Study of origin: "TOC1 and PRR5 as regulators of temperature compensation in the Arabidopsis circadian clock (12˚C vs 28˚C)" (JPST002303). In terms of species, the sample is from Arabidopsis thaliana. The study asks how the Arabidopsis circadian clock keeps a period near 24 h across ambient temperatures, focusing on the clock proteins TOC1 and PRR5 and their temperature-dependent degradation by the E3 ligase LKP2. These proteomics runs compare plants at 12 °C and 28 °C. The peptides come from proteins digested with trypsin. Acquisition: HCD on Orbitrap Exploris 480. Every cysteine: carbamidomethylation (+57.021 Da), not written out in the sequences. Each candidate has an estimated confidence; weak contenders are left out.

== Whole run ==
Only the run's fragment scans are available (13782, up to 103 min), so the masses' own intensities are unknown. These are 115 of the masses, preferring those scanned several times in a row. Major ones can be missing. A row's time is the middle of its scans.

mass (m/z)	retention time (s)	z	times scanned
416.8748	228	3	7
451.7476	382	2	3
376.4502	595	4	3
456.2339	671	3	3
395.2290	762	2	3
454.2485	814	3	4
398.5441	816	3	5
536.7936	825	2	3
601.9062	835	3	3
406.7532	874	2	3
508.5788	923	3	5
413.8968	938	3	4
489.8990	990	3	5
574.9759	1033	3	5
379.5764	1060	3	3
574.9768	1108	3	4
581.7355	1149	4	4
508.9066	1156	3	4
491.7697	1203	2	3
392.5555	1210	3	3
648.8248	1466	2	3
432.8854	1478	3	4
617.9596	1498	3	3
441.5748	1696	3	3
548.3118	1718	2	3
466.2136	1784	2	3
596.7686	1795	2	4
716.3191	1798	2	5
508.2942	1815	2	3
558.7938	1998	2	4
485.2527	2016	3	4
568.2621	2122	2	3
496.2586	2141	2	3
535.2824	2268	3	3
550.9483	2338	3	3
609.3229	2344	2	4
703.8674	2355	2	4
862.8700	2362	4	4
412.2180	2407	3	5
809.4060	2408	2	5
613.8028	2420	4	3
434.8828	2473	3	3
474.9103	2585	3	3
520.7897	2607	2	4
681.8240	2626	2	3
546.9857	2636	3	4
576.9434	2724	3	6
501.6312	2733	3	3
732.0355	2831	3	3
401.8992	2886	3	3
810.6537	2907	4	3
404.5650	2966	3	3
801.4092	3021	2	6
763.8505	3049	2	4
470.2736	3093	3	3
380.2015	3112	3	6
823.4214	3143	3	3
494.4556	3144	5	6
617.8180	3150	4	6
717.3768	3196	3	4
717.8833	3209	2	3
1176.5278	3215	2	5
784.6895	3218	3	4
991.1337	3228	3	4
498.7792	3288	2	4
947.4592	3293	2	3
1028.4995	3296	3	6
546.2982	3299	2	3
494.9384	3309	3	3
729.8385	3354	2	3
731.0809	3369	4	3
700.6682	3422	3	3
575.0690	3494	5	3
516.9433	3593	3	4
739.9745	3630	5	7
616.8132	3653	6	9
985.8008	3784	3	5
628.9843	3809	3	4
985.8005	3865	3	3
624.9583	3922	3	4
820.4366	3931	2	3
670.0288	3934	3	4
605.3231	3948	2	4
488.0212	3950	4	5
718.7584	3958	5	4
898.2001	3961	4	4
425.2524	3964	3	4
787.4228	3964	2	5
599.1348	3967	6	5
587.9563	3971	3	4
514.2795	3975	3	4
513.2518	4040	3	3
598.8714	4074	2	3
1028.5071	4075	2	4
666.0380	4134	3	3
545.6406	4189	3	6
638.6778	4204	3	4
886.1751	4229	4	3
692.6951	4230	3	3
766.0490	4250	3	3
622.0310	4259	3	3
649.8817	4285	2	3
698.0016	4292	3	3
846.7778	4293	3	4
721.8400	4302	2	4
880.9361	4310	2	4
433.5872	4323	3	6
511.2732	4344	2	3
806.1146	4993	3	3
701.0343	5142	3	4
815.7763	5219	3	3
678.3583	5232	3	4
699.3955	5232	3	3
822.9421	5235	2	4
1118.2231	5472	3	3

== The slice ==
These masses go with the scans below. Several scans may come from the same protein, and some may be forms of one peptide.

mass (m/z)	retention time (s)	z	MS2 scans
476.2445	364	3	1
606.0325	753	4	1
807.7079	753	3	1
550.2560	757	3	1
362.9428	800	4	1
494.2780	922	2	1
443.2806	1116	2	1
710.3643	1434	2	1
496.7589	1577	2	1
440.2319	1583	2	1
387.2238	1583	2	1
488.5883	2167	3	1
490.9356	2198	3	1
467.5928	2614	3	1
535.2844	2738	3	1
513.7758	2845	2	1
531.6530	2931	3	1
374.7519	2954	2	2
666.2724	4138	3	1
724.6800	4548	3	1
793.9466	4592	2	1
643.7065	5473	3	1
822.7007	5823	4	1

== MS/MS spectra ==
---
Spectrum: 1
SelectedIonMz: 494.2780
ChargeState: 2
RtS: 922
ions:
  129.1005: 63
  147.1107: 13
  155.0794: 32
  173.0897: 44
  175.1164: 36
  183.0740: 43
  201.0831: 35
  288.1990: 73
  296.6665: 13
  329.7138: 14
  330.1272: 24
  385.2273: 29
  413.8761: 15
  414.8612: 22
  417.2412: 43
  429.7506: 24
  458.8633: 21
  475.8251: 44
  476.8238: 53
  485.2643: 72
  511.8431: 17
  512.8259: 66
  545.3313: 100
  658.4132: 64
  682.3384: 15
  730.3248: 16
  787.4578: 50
Fragment matches: {"175.1164": "y1", "288.1990": "y2", "417.2412": "y3", "545.3313": "y4", "658.4132": "y5", "329.7138": "y5++", "787.4578": "y6", "429.7506": "y7++", "201.0831": "b2", "330.1272": "b3", "385.2273": "y6-H2O++", "183.0740": "b2-H2O", "682.3384": "b6-H2O", "173.0897": "a2", "485.2643": "precursor-H2O++"}
Suggested sequence: EAELKEIR
Assignment confidence: 99%
Alternatives: none in contention

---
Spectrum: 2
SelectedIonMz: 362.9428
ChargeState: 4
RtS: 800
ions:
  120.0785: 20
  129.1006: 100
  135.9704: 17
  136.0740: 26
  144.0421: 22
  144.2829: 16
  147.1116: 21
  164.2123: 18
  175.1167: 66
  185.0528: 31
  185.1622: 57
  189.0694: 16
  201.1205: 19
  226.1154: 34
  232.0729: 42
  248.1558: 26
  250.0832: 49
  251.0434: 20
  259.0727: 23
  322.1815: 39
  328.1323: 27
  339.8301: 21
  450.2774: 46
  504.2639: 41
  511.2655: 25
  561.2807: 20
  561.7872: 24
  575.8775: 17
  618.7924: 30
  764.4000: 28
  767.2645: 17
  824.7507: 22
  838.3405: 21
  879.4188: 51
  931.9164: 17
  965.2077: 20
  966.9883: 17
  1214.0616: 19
Fragment matches: {"175.1167": "y1", "322.1815": "y2", "450.2774": "y3", "764.4000": "y6", "879.4188": "y7", "504.2639": "y8++", "561.2807": "y9++", "618.7924": "y10++", "185.1622": "a2", "120.0785": "immonium F", "561.7872": "y9++ isotope"}
Suggested sequence: VIDNKDNAEKFR
Assignment confidence: 99%
Alternatives: none in contention

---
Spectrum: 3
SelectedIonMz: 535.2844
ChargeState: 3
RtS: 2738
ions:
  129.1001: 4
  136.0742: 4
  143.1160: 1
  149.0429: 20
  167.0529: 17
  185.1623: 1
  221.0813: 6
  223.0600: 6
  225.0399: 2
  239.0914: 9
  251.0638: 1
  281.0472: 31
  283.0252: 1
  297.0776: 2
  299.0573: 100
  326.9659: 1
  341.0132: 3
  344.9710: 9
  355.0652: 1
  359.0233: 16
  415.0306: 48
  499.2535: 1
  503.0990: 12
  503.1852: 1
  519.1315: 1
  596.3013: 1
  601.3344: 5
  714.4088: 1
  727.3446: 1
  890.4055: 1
Fragment matches: {"601.3344": "y5", "499.2535": "b4", "727.3446": "b6", "890.4055": "b7", "136.0742": "immonium Y"}
Suggested sequence: LRNDPMYLGLQQR
Assignment confidence: 90%
Alternatives: none in contention

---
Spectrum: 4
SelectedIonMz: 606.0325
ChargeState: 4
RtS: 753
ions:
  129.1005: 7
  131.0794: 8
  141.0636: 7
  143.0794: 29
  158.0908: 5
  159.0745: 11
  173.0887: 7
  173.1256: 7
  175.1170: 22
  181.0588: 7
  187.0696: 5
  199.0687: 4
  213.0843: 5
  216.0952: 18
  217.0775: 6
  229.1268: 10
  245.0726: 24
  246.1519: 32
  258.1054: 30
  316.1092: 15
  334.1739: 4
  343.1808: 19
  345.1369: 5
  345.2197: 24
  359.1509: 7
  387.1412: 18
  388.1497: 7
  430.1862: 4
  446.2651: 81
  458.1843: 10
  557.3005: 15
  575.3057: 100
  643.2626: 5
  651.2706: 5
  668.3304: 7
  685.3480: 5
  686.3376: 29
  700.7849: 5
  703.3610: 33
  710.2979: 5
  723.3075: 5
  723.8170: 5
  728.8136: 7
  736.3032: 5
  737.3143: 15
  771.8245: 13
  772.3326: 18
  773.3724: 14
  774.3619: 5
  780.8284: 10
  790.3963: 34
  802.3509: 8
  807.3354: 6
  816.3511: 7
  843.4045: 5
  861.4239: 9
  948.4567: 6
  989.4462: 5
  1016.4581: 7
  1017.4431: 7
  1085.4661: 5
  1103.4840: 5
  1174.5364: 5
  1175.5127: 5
Fragment matches: {"175.1170": "y1", "246.1519": "y2", "345.2197": "y3", "446.2651": "y4", "575.3057": "y5", "703.3610": "y6", "790.3963": "y7", "861.4239": "y8", "948.4567": "y9", "1175.5127": "y23++", "143.0794": "b2", "258.1054": "b3", "387.1412": "b4", "458.1843": "b5", "643.2626": "b7", "651.2706": "b13++", "737.3143": "b15++", "780.8284": "b16++", "816.3511": "b17++", "158.0908": "y1-NH3", "229.1268": "y2-NH3", "557.3005": "y5-H2O", "685.3480": "y6-H2O", "686.3376": "y6-NH3", "343.1808": "y6-H2O++", "773.3724": "y7-NH3", "843.4045": "y8-H2O", "728.8136": "b15-NH3++", "771.8245": "b16-H2O++", "807.3354": "b17-H2O++", "359.1509": "a4", "430.1862": "a5", "131.0794": "AS-CO internal", "141.0636": "AS-H2O internal", "159.0745": "AS internal", "173.0887": "TA internal", "187.0696": "AD internal", "199.0687": "DT-H2O internal", "216.0952": "SQ internal", "217.0775": "DT internal", "245.0726": "DE internal", "316.1092": "ADE internal", "345.1369": "SQE internal", "772.3326": "b16-H2O++ isotope"}
Suggested sequence: AADEAGQKDKDGDTASASQETVAR
Assignment confidence: 99%
Alternatives: none in contention

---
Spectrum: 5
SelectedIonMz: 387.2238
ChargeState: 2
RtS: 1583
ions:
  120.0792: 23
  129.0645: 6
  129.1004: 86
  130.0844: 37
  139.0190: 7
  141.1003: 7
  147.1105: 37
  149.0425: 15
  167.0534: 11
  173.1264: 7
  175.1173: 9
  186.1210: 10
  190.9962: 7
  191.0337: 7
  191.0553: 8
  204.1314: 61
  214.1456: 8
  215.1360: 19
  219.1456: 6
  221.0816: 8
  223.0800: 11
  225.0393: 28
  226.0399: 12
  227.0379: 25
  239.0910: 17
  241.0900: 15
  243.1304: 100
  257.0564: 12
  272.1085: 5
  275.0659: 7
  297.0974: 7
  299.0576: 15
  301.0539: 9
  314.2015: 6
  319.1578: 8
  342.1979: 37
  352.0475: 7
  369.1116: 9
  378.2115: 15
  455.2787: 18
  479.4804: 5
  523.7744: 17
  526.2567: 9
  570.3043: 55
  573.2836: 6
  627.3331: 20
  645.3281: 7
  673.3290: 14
Fragment matches: {"147.1105": "y1", "204.1314": "y2", "319.1578": "y3", "455.2787": "b4", "570.3043": "b5", "129.1004": "y1-H2O", "130.0844": "y1-NH3", "186.1210": "y2-H2O", "378.2115": "precursor-H2O++"}
Suggested sequence: RARADGK
Assignment confidence: 50%
Alternatives: LEVIDGK (10%); something else (40%)

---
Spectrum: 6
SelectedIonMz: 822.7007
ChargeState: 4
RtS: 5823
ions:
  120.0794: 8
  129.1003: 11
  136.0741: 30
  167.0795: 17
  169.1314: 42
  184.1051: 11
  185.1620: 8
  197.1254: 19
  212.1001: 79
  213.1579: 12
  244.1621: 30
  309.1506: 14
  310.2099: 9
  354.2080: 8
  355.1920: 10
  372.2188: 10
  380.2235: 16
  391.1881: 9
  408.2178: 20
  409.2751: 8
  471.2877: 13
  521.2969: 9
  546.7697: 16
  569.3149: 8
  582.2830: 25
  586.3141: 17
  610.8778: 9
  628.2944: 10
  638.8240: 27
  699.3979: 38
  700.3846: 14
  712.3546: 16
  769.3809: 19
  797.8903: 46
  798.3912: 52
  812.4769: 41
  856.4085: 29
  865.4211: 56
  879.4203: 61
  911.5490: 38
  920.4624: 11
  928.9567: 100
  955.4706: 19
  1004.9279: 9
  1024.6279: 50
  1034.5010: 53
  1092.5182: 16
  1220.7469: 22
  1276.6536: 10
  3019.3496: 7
Fragment matches: {"244.1621": "y2", "372.2188": "y3", "471.2877": "y4", "586.3141": "y5", "699.3979": "y6", "812.4769": "y7", "911.5490": "y8", "1024.6279": "y9", "1220.7469": "y11", "610.8778": "y11++", "628.2944": "b5", "856.4085": "b7", "955.4706": "b8", "1092.5182": "b9", "546.7697": "b9++", "582.2830": "b10++", "1276.6536": "b11", "638.8240": "b11++", "712.3546": "b12++", "769.3809": "b13++", "797.8903": "b14++", "879.4203": "b15++", "928.9567": "b16++", "1034.5010": "b18++", "129.1003": "y1-H2O", "354.2080": "y3-H2O", "355.1920": "y3-NH3", "169.1314": "VP-CO internal", "184.1051": "PN-CO internal", "185.1620": "VL-CO internal", "197.1254": "VP internal", "212.1001": "PN internal", "213.1579": "VL internal", "309.1506": "PNP internal", "310.2099": "PVL internal", "408.2178": "VPNP internal", "409.2751": "PVLV internal", "120.0794": "immonium F", "136.0741": "immonium Y", "798.3912": "b14++ isotope"}
Suggested sequence: LRENDLDVHALFNGYVPNPVLVIIDVQPK
Assignment confidence: 99%
Alternatives: none in contention

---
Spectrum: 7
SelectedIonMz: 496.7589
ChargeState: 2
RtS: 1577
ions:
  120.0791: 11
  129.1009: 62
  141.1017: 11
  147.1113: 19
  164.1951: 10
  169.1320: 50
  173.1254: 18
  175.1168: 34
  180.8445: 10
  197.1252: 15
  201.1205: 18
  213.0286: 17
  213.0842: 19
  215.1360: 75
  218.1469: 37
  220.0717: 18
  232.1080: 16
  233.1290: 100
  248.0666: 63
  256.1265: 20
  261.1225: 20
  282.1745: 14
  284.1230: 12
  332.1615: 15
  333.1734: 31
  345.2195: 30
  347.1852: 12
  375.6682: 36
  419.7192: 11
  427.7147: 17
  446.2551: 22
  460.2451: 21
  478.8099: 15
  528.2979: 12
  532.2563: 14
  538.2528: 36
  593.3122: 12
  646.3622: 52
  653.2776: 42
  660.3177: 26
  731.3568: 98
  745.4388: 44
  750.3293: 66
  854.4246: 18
Fragment matches: {"147.1113": "y1", "218.1469": "y2", "333.1734": "y3", "446.2551": "y4", "646.3622": "y6", "745.4388": "y7", "248.0666": "b2", "129.1009": "y1-H2O", "201.1205": "y2-NH3", "528.2979": "y5-NH3", "220.0717": "a2"}
Suggested sequence: SCVTVIDAK
Assignment confidence: 99%
Alternatives: none in contention
Probably mixed in: M[Oxidation]IAAEDIGR/2 at m/z 496.25, with y1 175.1168, b2 261.1225, b3 332.1615, y3 345.2195, y4 460.2451, y7 731.3568

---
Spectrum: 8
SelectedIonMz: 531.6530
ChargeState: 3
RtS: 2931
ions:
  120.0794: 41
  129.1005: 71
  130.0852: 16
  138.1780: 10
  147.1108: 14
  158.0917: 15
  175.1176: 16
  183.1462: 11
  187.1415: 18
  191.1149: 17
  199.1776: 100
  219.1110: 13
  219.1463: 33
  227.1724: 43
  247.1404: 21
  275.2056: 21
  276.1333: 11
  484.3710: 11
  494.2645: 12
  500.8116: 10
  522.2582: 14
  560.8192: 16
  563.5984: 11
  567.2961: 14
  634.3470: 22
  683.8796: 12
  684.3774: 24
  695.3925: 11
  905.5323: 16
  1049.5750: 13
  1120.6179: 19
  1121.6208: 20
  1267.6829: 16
Fragment matches: {"147.1108": "y1", "275.2056": "y2", "695.3925": "y5", "905.5323": "y7", "1049.5750": "y9", "1120.6179": "y10", "560.8192": "y10++", "1267.6829": "y11", "634.3470": "y11++", "683.8796": "y12++", "227.1724": "b2", "129.1005": "y1-H2O", "130.0852": "y1-NH3", "199.1776": "a2", "191.1149": "FA-CO internal", "219.1110": "FA internal", "219.1463": "VF-CO internal", "247.1404": "VF internal", "120.0794": "immonium F", "1121.6208": "y10 isotope"}
Suggested sequence: IIVFAGSPIKYEKK
Assignment confidence: 90%
Alternatives: none in contention

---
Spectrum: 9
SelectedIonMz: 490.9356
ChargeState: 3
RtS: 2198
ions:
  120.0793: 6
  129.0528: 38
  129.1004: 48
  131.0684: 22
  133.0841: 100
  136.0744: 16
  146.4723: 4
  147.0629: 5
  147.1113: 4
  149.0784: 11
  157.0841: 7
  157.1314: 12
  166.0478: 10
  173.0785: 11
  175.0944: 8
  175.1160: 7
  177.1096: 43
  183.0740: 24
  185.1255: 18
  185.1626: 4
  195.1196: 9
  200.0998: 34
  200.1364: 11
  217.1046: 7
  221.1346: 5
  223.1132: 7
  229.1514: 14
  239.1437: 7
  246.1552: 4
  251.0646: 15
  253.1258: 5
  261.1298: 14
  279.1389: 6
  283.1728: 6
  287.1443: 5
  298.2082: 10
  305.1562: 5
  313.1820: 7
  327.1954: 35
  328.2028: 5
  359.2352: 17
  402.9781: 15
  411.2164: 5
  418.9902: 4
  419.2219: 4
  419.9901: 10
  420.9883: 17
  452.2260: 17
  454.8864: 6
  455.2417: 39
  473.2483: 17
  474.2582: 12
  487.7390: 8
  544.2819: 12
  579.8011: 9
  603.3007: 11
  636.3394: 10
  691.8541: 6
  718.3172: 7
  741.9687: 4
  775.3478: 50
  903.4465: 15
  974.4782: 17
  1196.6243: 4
Fragment matches: {"175.1160": "y1", "246.1552": "y2", "359.2352": "y3", "474.2582": "y4", "603.3007": "y5", "718.3172": "y6", "775.3478": "y7", "903.4465": "y8", "452.2260": "y8++", "974.4782": "y9", "487.7390": "y9++", "544.2819": "y10++", "579.8011": "y11++", "636.3394": "y12++", "200.0998": "b2", "313.1820": "b3", "691.8541": "y13-NH3++", "183.0740": "b2-NH3", "298.2082": "LAL internal"}
Suggested sequence: AQLALAKGDEDLAR
Assignment confidence: 99%
Alternatives: none in contention

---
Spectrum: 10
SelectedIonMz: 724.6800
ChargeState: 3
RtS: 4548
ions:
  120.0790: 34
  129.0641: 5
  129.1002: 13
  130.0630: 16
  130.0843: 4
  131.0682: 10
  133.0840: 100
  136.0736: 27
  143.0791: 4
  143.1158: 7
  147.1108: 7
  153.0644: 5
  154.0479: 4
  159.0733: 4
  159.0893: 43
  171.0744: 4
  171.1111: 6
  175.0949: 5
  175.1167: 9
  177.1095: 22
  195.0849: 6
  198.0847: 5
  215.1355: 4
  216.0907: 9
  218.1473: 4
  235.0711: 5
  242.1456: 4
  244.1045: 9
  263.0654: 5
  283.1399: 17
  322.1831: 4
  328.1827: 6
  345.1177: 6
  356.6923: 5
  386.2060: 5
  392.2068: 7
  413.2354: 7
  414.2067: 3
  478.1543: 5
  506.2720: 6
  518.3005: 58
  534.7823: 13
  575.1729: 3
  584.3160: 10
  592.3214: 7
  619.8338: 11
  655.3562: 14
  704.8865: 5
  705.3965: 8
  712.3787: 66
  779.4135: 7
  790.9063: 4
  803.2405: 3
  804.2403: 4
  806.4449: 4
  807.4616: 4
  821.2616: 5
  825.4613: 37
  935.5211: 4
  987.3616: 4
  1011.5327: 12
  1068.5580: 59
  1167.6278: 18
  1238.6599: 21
Fragment matches: {"175.1167": "y1", "322.1831": "y2", "518.3005": "y4", "655.3562": "y5", "328.1827": "y5++", "712.3787": "y6", "356.6923": "y6++", "825.4613": "y7", "413.2354": "y7++", "1011.5327": "y8", "506.2720": "y8++", "1068.5580": "y9", "534.7823": "y9++", "1167.6278": "y10", "584.3160": "y10++", "1238.6599": "y11", "619.8338": "y11++", "704.8865": "y13++", "790.9063": "y15++", "129.0641": "b2", "478.1543": "b5", "821.2616": "b9", "198.0847": "b3-H2O", "345.1177": "b4-H2O", "575.1729": "b6-NH3", "804.2403": "b9-NH3", "987.3616": "b11-H2O", "143.1158": "GI-CO internal", "171.1111": "GI internal", "195.0849": "GH internal", "235.0711": "SM[Oxidation] internal", "242.1456": "GIA internal", "244.1045": "GW internal", "263.0654": "M[Oxidation]D internal", "414.2067": "AVGW internal", "120.0790": "immonium F", "159.0893": "immonium W"}
Suggested sequence: AGSM[Oxidation]DNGDGIAVGWLGHPVFR
Assignment confidence: 99%
Alternatives: none in contention

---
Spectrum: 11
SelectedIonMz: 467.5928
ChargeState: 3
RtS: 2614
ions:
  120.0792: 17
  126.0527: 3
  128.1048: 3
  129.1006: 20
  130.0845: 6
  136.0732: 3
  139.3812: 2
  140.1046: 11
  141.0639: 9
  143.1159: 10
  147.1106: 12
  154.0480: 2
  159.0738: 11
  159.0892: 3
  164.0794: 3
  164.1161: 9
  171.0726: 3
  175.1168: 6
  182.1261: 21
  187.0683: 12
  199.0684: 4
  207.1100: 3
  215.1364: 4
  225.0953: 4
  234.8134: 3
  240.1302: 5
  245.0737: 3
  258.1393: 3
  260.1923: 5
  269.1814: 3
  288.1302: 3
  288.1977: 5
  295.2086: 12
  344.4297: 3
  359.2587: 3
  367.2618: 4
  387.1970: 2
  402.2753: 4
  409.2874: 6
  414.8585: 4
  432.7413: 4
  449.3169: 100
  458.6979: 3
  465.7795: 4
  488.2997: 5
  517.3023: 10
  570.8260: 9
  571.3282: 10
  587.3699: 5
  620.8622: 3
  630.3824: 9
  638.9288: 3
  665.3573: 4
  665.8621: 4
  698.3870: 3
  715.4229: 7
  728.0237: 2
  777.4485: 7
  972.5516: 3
Fragment matches: {"147.1106": "y1", "260.1923": "y2", "359.2587": "y3", "488.2997": "y4", "587.3699": "y5", "715.4229": "y6", "972.5516": "y8", "665.3573": "y11++", "187.0683": "b2", "129.1006": "y1-H2O", "130.0845": "y1-NH3", "159.0738": "a2", "665.8621": "y11++ isotope"}
Suggested sequence: ADELEKQVEVLK
Assignment confidence: 99%
Alternatives: none in contention

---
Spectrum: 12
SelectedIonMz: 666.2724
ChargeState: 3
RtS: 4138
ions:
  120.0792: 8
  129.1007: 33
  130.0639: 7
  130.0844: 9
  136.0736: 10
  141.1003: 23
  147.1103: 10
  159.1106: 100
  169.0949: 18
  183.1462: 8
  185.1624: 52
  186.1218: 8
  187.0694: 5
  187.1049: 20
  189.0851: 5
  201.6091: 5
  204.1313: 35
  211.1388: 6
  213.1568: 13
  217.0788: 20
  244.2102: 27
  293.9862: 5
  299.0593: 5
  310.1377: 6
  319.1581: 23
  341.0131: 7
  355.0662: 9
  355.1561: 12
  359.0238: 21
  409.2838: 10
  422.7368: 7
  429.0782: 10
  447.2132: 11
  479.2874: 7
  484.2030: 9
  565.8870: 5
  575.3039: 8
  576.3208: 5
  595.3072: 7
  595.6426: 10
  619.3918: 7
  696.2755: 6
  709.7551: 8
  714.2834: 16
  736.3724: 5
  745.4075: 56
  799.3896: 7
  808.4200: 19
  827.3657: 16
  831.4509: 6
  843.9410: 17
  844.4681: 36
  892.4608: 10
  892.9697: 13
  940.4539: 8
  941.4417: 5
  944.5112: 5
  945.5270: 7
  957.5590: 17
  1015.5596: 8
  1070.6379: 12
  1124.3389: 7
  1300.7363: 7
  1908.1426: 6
Fragment matches: no assignments
Suggested sequence: none found

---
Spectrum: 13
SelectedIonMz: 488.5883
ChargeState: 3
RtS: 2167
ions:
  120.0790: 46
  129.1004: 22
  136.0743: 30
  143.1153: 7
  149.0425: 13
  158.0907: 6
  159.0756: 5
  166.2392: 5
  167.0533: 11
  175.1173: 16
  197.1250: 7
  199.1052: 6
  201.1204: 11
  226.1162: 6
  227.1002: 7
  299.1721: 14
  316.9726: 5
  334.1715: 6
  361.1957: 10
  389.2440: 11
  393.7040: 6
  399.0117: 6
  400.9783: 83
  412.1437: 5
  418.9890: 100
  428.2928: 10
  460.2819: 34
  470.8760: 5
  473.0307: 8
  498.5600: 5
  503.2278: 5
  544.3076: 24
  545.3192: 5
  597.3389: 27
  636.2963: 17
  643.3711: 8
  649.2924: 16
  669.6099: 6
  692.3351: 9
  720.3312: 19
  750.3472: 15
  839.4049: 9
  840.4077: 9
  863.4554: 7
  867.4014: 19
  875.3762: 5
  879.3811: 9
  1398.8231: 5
Fragment matches: {"175.1173": "y1", "389.2440": "y3", "460.2819": "y4", "597.3389": "y5", "299.1721": "y5++", "649.2924": "b5", "720.3312": "b6", "867.4014": "b7", "158.0907": "y1-NH3", "692.3351": "a6", "839.4049": "a7", "120.0790": "immonium F", "136.0743": "immonium Y", "840.4077": "a7 isotope"}
Suggested sequence: RNYTNAFHALTR
Assignment confidence: 99%
Alternatives: none in contention

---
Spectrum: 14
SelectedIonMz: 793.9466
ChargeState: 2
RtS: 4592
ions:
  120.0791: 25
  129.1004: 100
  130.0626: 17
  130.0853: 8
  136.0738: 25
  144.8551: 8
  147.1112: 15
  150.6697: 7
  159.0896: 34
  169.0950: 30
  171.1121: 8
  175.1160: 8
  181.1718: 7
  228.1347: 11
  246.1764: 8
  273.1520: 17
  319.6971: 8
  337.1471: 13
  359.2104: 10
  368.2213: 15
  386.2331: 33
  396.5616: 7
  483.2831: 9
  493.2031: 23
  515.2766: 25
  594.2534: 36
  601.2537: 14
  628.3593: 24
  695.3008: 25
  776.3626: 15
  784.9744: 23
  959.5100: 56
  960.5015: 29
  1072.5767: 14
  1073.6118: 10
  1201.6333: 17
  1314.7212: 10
Fragment matches: {"147.1112": "y1", "246.1764": "y2", "959.5100": "y8", "1201.6333": "y10", "1314.7212": "y11", "273.1520": "b3", "386.2331": "b4", "515.2766": "b5", "628.3593": "b6", "129.1004": "y1-H2O", "130.0853": "y1-NH3", "368.2213": "b4-H2O", "601.2537": "PTWTD internal", "159.0896": "immonium W"}
Suggested sequence: SGKIELPTWTDIVK
Assignment confidence: 90%
Alternatives: none in contention

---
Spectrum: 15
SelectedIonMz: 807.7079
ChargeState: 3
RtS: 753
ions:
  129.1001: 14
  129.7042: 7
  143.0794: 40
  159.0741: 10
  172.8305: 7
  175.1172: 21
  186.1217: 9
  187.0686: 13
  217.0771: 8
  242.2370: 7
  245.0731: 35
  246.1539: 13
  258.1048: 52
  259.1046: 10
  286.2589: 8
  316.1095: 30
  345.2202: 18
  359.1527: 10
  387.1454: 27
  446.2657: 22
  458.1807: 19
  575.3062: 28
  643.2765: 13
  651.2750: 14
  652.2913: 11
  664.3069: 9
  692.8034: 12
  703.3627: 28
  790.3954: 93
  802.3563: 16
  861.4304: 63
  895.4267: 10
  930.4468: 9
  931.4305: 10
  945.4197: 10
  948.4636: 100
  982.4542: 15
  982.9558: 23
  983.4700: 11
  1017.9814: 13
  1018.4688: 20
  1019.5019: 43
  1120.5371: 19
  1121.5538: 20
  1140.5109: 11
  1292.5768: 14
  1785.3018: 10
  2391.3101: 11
The same neutral mass as scan 4, in a different charge state and at about the same time. Recurring here: scan 4's y2, y3, y4, y5, y6, y7, y8 and y9.
Fragment matches: {"175.1172": "y1", "246.1539": "y2", "345.2202": "y3", "446.2657": "y4", "575.3062": "y5", "703.3627": "y6", "790.3954": "y7", "861.4304": "y8", "948.4636": "y9", "1019.5019": "y10", "1120.5371": "y11", "1292.5768": "y13", "982.4542": "y19++", "1017.9814": "y20++", "143.0794": "b2", "258.1048": "b3", "387.1454": "b4", "458.1807": "b5", "651.2750": "b13++", "930.4468": "y9-H2O", "931.4305": "y9-NH3", "359.1527": "a4", "159.0741": "AS internal", "187.0686": "AD internal", "217.0771": "DT internal", "245.0731": "DE internal", "316.1095": "ADE internal", "982.9558": "y19++ isotope"}
Suggested sequence: AADEAGQKDKDGDTASASQETVAR
Assignment confidence: 99%
Alternatives: none in contention

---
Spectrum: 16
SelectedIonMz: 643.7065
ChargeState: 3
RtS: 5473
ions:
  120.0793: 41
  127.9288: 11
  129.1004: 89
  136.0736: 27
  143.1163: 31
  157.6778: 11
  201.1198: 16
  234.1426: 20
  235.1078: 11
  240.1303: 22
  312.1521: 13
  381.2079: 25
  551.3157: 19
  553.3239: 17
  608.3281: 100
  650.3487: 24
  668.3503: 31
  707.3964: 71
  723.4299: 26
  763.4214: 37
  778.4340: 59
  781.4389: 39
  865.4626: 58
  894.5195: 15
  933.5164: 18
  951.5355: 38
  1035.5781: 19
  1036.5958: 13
Fragment matches: {"234.1426": "y2", "381.2079": "y3", "551.3157": "y5", "608.3281": "y6", "707.3964": "y7", "778.4340": "y8", "865.4626": "y9", "1035.5781": "y11", "668.3503": "b6", "781.4389": "b7", "894.5195": "b8", "951.5355": "b9", "129.1004": "y1-H2O", "650.3487": "b6-H2O", "763.4214": "b7-H2O", "933.5164": "b9-H2O", "201.1198": "a2", "312.1521": "PDV internal", "120.0793": "immonium F"}
Suggested sequence: EVKPDVLLGLSAVGGLFSK
Assignment confidence: 99%
Alternatives: none in contention

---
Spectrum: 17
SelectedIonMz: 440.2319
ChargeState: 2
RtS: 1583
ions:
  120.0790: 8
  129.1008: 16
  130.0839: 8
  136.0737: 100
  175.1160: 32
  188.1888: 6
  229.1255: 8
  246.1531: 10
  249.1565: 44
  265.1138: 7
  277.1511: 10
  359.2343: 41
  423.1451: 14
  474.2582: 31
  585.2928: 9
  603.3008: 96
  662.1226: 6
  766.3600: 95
Fragment matches: {"175.1160": "y1", "246.1531": "y2", "359.2343": "y3", "474.2582": "y4", "603.3008": "y5", "766.3600": "y6", "277.1511": "b2", "229.1255": "y2-NH3", "585.2928": "y5-H2O", "249.1565": "a2", "136.0737": "immonium Y"}
Suggested sequence: IYEDIAR
Assignment confidence: 99%
Alternatives: none in contention

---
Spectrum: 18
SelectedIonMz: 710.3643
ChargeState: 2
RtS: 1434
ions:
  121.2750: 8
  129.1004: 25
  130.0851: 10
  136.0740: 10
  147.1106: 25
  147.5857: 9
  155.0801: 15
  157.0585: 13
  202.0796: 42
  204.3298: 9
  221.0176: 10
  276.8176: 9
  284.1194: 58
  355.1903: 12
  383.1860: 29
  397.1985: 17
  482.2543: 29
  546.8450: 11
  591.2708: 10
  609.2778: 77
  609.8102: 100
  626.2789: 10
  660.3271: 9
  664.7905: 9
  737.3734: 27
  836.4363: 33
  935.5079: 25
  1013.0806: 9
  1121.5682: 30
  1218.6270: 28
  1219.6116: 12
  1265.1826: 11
Fragment matches: {"147.1106": "y1", "397.1985": "y3", "609.2778": "y5", "737.3734": "y6", "836.4363": "y7", "935.5079": "y8", "1121.5682": "y10", "1218.6270": "y11", "609.8102": "y11++", "202.0796": "b2", "129.1004": "y1-H2O", "130.0851": "y1-NH3", "591.2708": "y5-H2O", "155.0801": "PG internal", "284.1194": "PGE internal", "383.1860": "PGEV internal", "482.2543": "PGEVV internal", "136.0740": "immonium Y"}
Suggested sequence: SNPGEVVKPDSYK
Assignment confidence: 90%
Alternatives: none in contention

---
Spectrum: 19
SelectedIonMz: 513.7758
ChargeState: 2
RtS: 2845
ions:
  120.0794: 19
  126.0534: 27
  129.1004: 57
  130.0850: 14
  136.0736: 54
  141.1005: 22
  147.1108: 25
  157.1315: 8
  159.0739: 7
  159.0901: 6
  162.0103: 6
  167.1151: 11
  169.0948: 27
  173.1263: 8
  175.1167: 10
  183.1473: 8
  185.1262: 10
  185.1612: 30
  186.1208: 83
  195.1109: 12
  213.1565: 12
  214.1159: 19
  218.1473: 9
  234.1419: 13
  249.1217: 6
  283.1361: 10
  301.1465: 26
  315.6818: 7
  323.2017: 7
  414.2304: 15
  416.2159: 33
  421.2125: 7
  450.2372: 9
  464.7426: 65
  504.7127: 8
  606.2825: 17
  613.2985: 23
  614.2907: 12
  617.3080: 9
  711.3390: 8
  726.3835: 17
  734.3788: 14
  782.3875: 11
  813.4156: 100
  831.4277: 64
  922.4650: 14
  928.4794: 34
Fragment matches: {"175.1167": "y1", "450.2372": "y3", "613.2985": "y4", "726.3835": "y5", "813.4156": "y6", "214.1159": "b2", "301.1465": "b3", "414.2304": "b4", "283.1361": "b3-H2O", "186.1208": "a2", "120.0794": "immonium F", "136.0736": "immonium Y"}
Suggested sequence: NVSLYQFR
Assignment confidence: 90%
Alternatives: none in contention

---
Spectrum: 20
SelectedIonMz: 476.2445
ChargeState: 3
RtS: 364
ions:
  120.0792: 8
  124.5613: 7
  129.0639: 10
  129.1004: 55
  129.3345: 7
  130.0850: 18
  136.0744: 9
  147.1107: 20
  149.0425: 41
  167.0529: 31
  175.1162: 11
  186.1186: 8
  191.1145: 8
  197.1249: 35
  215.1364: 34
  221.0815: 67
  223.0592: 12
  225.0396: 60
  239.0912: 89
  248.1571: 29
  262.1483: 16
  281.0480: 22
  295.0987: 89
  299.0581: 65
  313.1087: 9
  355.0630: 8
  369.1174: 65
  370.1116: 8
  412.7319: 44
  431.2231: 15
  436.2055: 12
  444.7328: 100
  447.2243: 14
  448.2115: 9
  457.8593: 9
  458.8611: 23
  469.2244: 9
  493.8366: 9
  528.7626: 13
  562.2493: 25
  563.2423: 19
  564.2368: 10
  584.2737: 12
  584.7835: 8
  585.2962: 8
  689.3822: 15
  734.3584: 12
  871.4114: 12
Fragment matches: {"147.1107": "y1", "248.1571": "y2", "871.4114": "y7", "436.2055": "y7++", "528.7626": "y9++", "129.1004": "y1-H2O", "130.0850": "y1-NH3", "584.2737": "y10-NH3++", "215.1364": "a2"}
Suggested sequence: EIQGKHDEIETK
Assignment confidence: 90%
Alternatives: none in contention

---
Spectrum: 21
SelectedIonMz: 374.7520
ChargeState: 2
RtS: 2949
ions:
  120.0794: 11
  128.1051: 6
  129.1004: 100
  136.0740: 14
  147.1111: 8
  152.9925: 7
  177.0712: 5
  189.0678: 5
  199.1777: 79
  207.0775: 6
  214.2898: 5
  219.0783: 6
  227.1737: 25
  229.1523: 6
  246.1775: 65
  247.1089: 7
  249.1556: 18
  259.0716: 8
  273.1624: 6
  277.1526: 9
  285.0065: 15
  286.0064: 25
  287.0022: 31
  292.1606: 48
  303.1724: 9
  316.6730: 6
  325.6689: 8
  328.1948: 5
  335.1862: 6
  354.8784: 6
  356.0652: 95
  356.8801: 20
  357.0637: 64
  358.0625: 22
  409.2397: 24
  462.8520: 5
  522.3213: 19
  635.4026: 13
Fragment matches: no assignments
Suggested sequence: none found

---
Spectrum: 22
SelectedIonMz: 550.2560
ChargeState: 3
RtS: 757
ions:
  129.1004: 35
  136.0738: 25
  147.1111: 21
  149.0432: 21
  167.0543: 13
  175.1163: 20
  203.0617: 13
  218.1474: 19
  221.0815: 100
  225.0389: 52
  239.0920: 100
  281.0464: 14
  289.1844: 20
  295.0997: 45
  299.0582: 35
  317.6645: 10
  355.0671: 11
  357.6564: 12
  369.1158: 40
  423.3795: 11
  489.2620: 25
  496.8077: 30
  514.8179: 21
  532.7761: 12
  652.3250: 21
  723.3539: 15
Fragment matches: {"147.1111": "y1", "218.1474": "y2", "289.1844": "y3", "489.2620": "y5", "652.3250": "y6", "723.3539": "y7", "203.0617": "b2", "129.1004": "y1-H2O", "136.0738": "immonium Y"}
Suggested sequence: SDSKHDAANAYAEAAK
Assignment confidence: 90%
Alternatives: none in contention

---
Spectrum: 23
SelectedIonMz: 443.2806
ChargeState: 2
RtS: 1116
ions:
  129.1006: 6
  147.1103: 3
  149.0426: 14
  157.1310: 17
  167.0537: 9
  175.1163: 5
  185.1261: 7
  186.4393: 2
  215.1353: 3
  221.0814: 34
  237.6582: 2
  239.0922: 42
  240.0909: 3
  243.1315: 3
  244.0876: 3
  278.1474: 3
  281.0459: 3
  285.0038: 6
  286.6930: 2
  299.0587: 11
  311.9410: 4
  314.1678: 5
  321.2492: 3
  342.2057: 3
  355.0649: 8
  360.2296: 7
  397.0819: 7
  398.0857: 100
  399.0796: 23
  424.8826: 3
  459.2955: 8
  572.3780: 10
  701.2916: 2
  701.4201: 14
Fragment matches: {"175.1163": "y1", "360.2296": "y3", "459.2955": "y4", "572.3780": "y5", "286.6930": "y5++", "701.4201": "y6", "185.1261": "b2", "314.1678": "b3", "342.2057": "y6-H2O++", "157.1310": "a2"}
Suggested sequence: ALEIVGKR
Assignment confidence: 99%
Alternatives: none in contention

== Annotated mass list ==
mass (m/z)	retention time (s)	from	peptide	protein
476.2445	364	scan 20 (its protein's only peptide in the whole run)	EIQGKHDEIETK	NAP1;3 (rests on one peptide)
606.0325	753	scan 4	AADEAGQKDKDGDTASASQETVAR	RPN10
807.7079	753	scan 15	AADEAGQKDKDGDTASASQETVAR	RPN10
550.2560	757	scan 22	SDSKHDAANAYAEAAK	ASNAP2
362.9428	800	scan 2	VIDNKDNAEKFR	CCT2
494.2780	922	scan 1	EAELKEIR	RPL29
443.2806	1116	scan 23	ALEIVGKR	RPN10
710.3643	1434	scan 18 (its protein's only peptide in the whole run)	SNPGEVVKPDSYK	ATJ3 (rests on one peptide)
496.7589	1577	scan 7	SCVTVIDAK	CCD1
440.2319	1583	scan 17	IYEDIAR	ASNAP2
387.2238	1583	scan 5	RARADGK (only a guess)	-
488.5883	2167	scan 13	RNYTNAFHALTR	DTC
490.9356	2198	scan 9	AQLALAKGDEDLAR	VIPP1
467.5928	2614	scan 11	ADELEKQVEVLK	hypothetical protein (A0A7G2F590)
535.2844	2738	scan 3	LRNDPMYLGLQQR	NAD-ME1
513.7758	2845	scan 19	NVSLYQFR	PBD2
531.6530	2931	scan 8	IIVFAGSPIKYEKK	RPN10
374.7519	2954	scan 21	unlabelled	-
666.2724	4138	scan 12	unlabelled	-
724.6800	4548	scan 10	AGSM[Oxidation]DNGDGIAVGWLGHPVFR	psbB
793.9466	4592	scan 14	SGKIELPTWTDIVK	RPS19A
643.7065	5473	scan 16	EVKPDVLLGLSAVGGLFSK	NAD-ME1
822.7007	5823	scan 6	LRENDLDVHALFNGYVPNPVLVIIDVQPK	RPN8A (or a close relative)

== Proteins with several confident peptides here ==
- Scans 3 and 16: 2 peptides of NAD-dependent malic enzyme 1, mitochondrial (NAD-ME1, Q9SIU0). These scans cover residues 243-255 and 425-443 of its 623 residues.
- Scans 4, 8, 15 and 23: 3 peptides of 26S proteasome non-ATPase regulatory subunit 4 homolog (RPN10, P55034). These scans cover residues 110-131 and 248-271 of its 386 residues.
- Scans 17 and 22: 2 peptides of Alpha-soluble NSF attachment protein 2 (ASNAP2, Q9SPE6). These scans cover residues 66-81 and 174-180 of its 289 residues.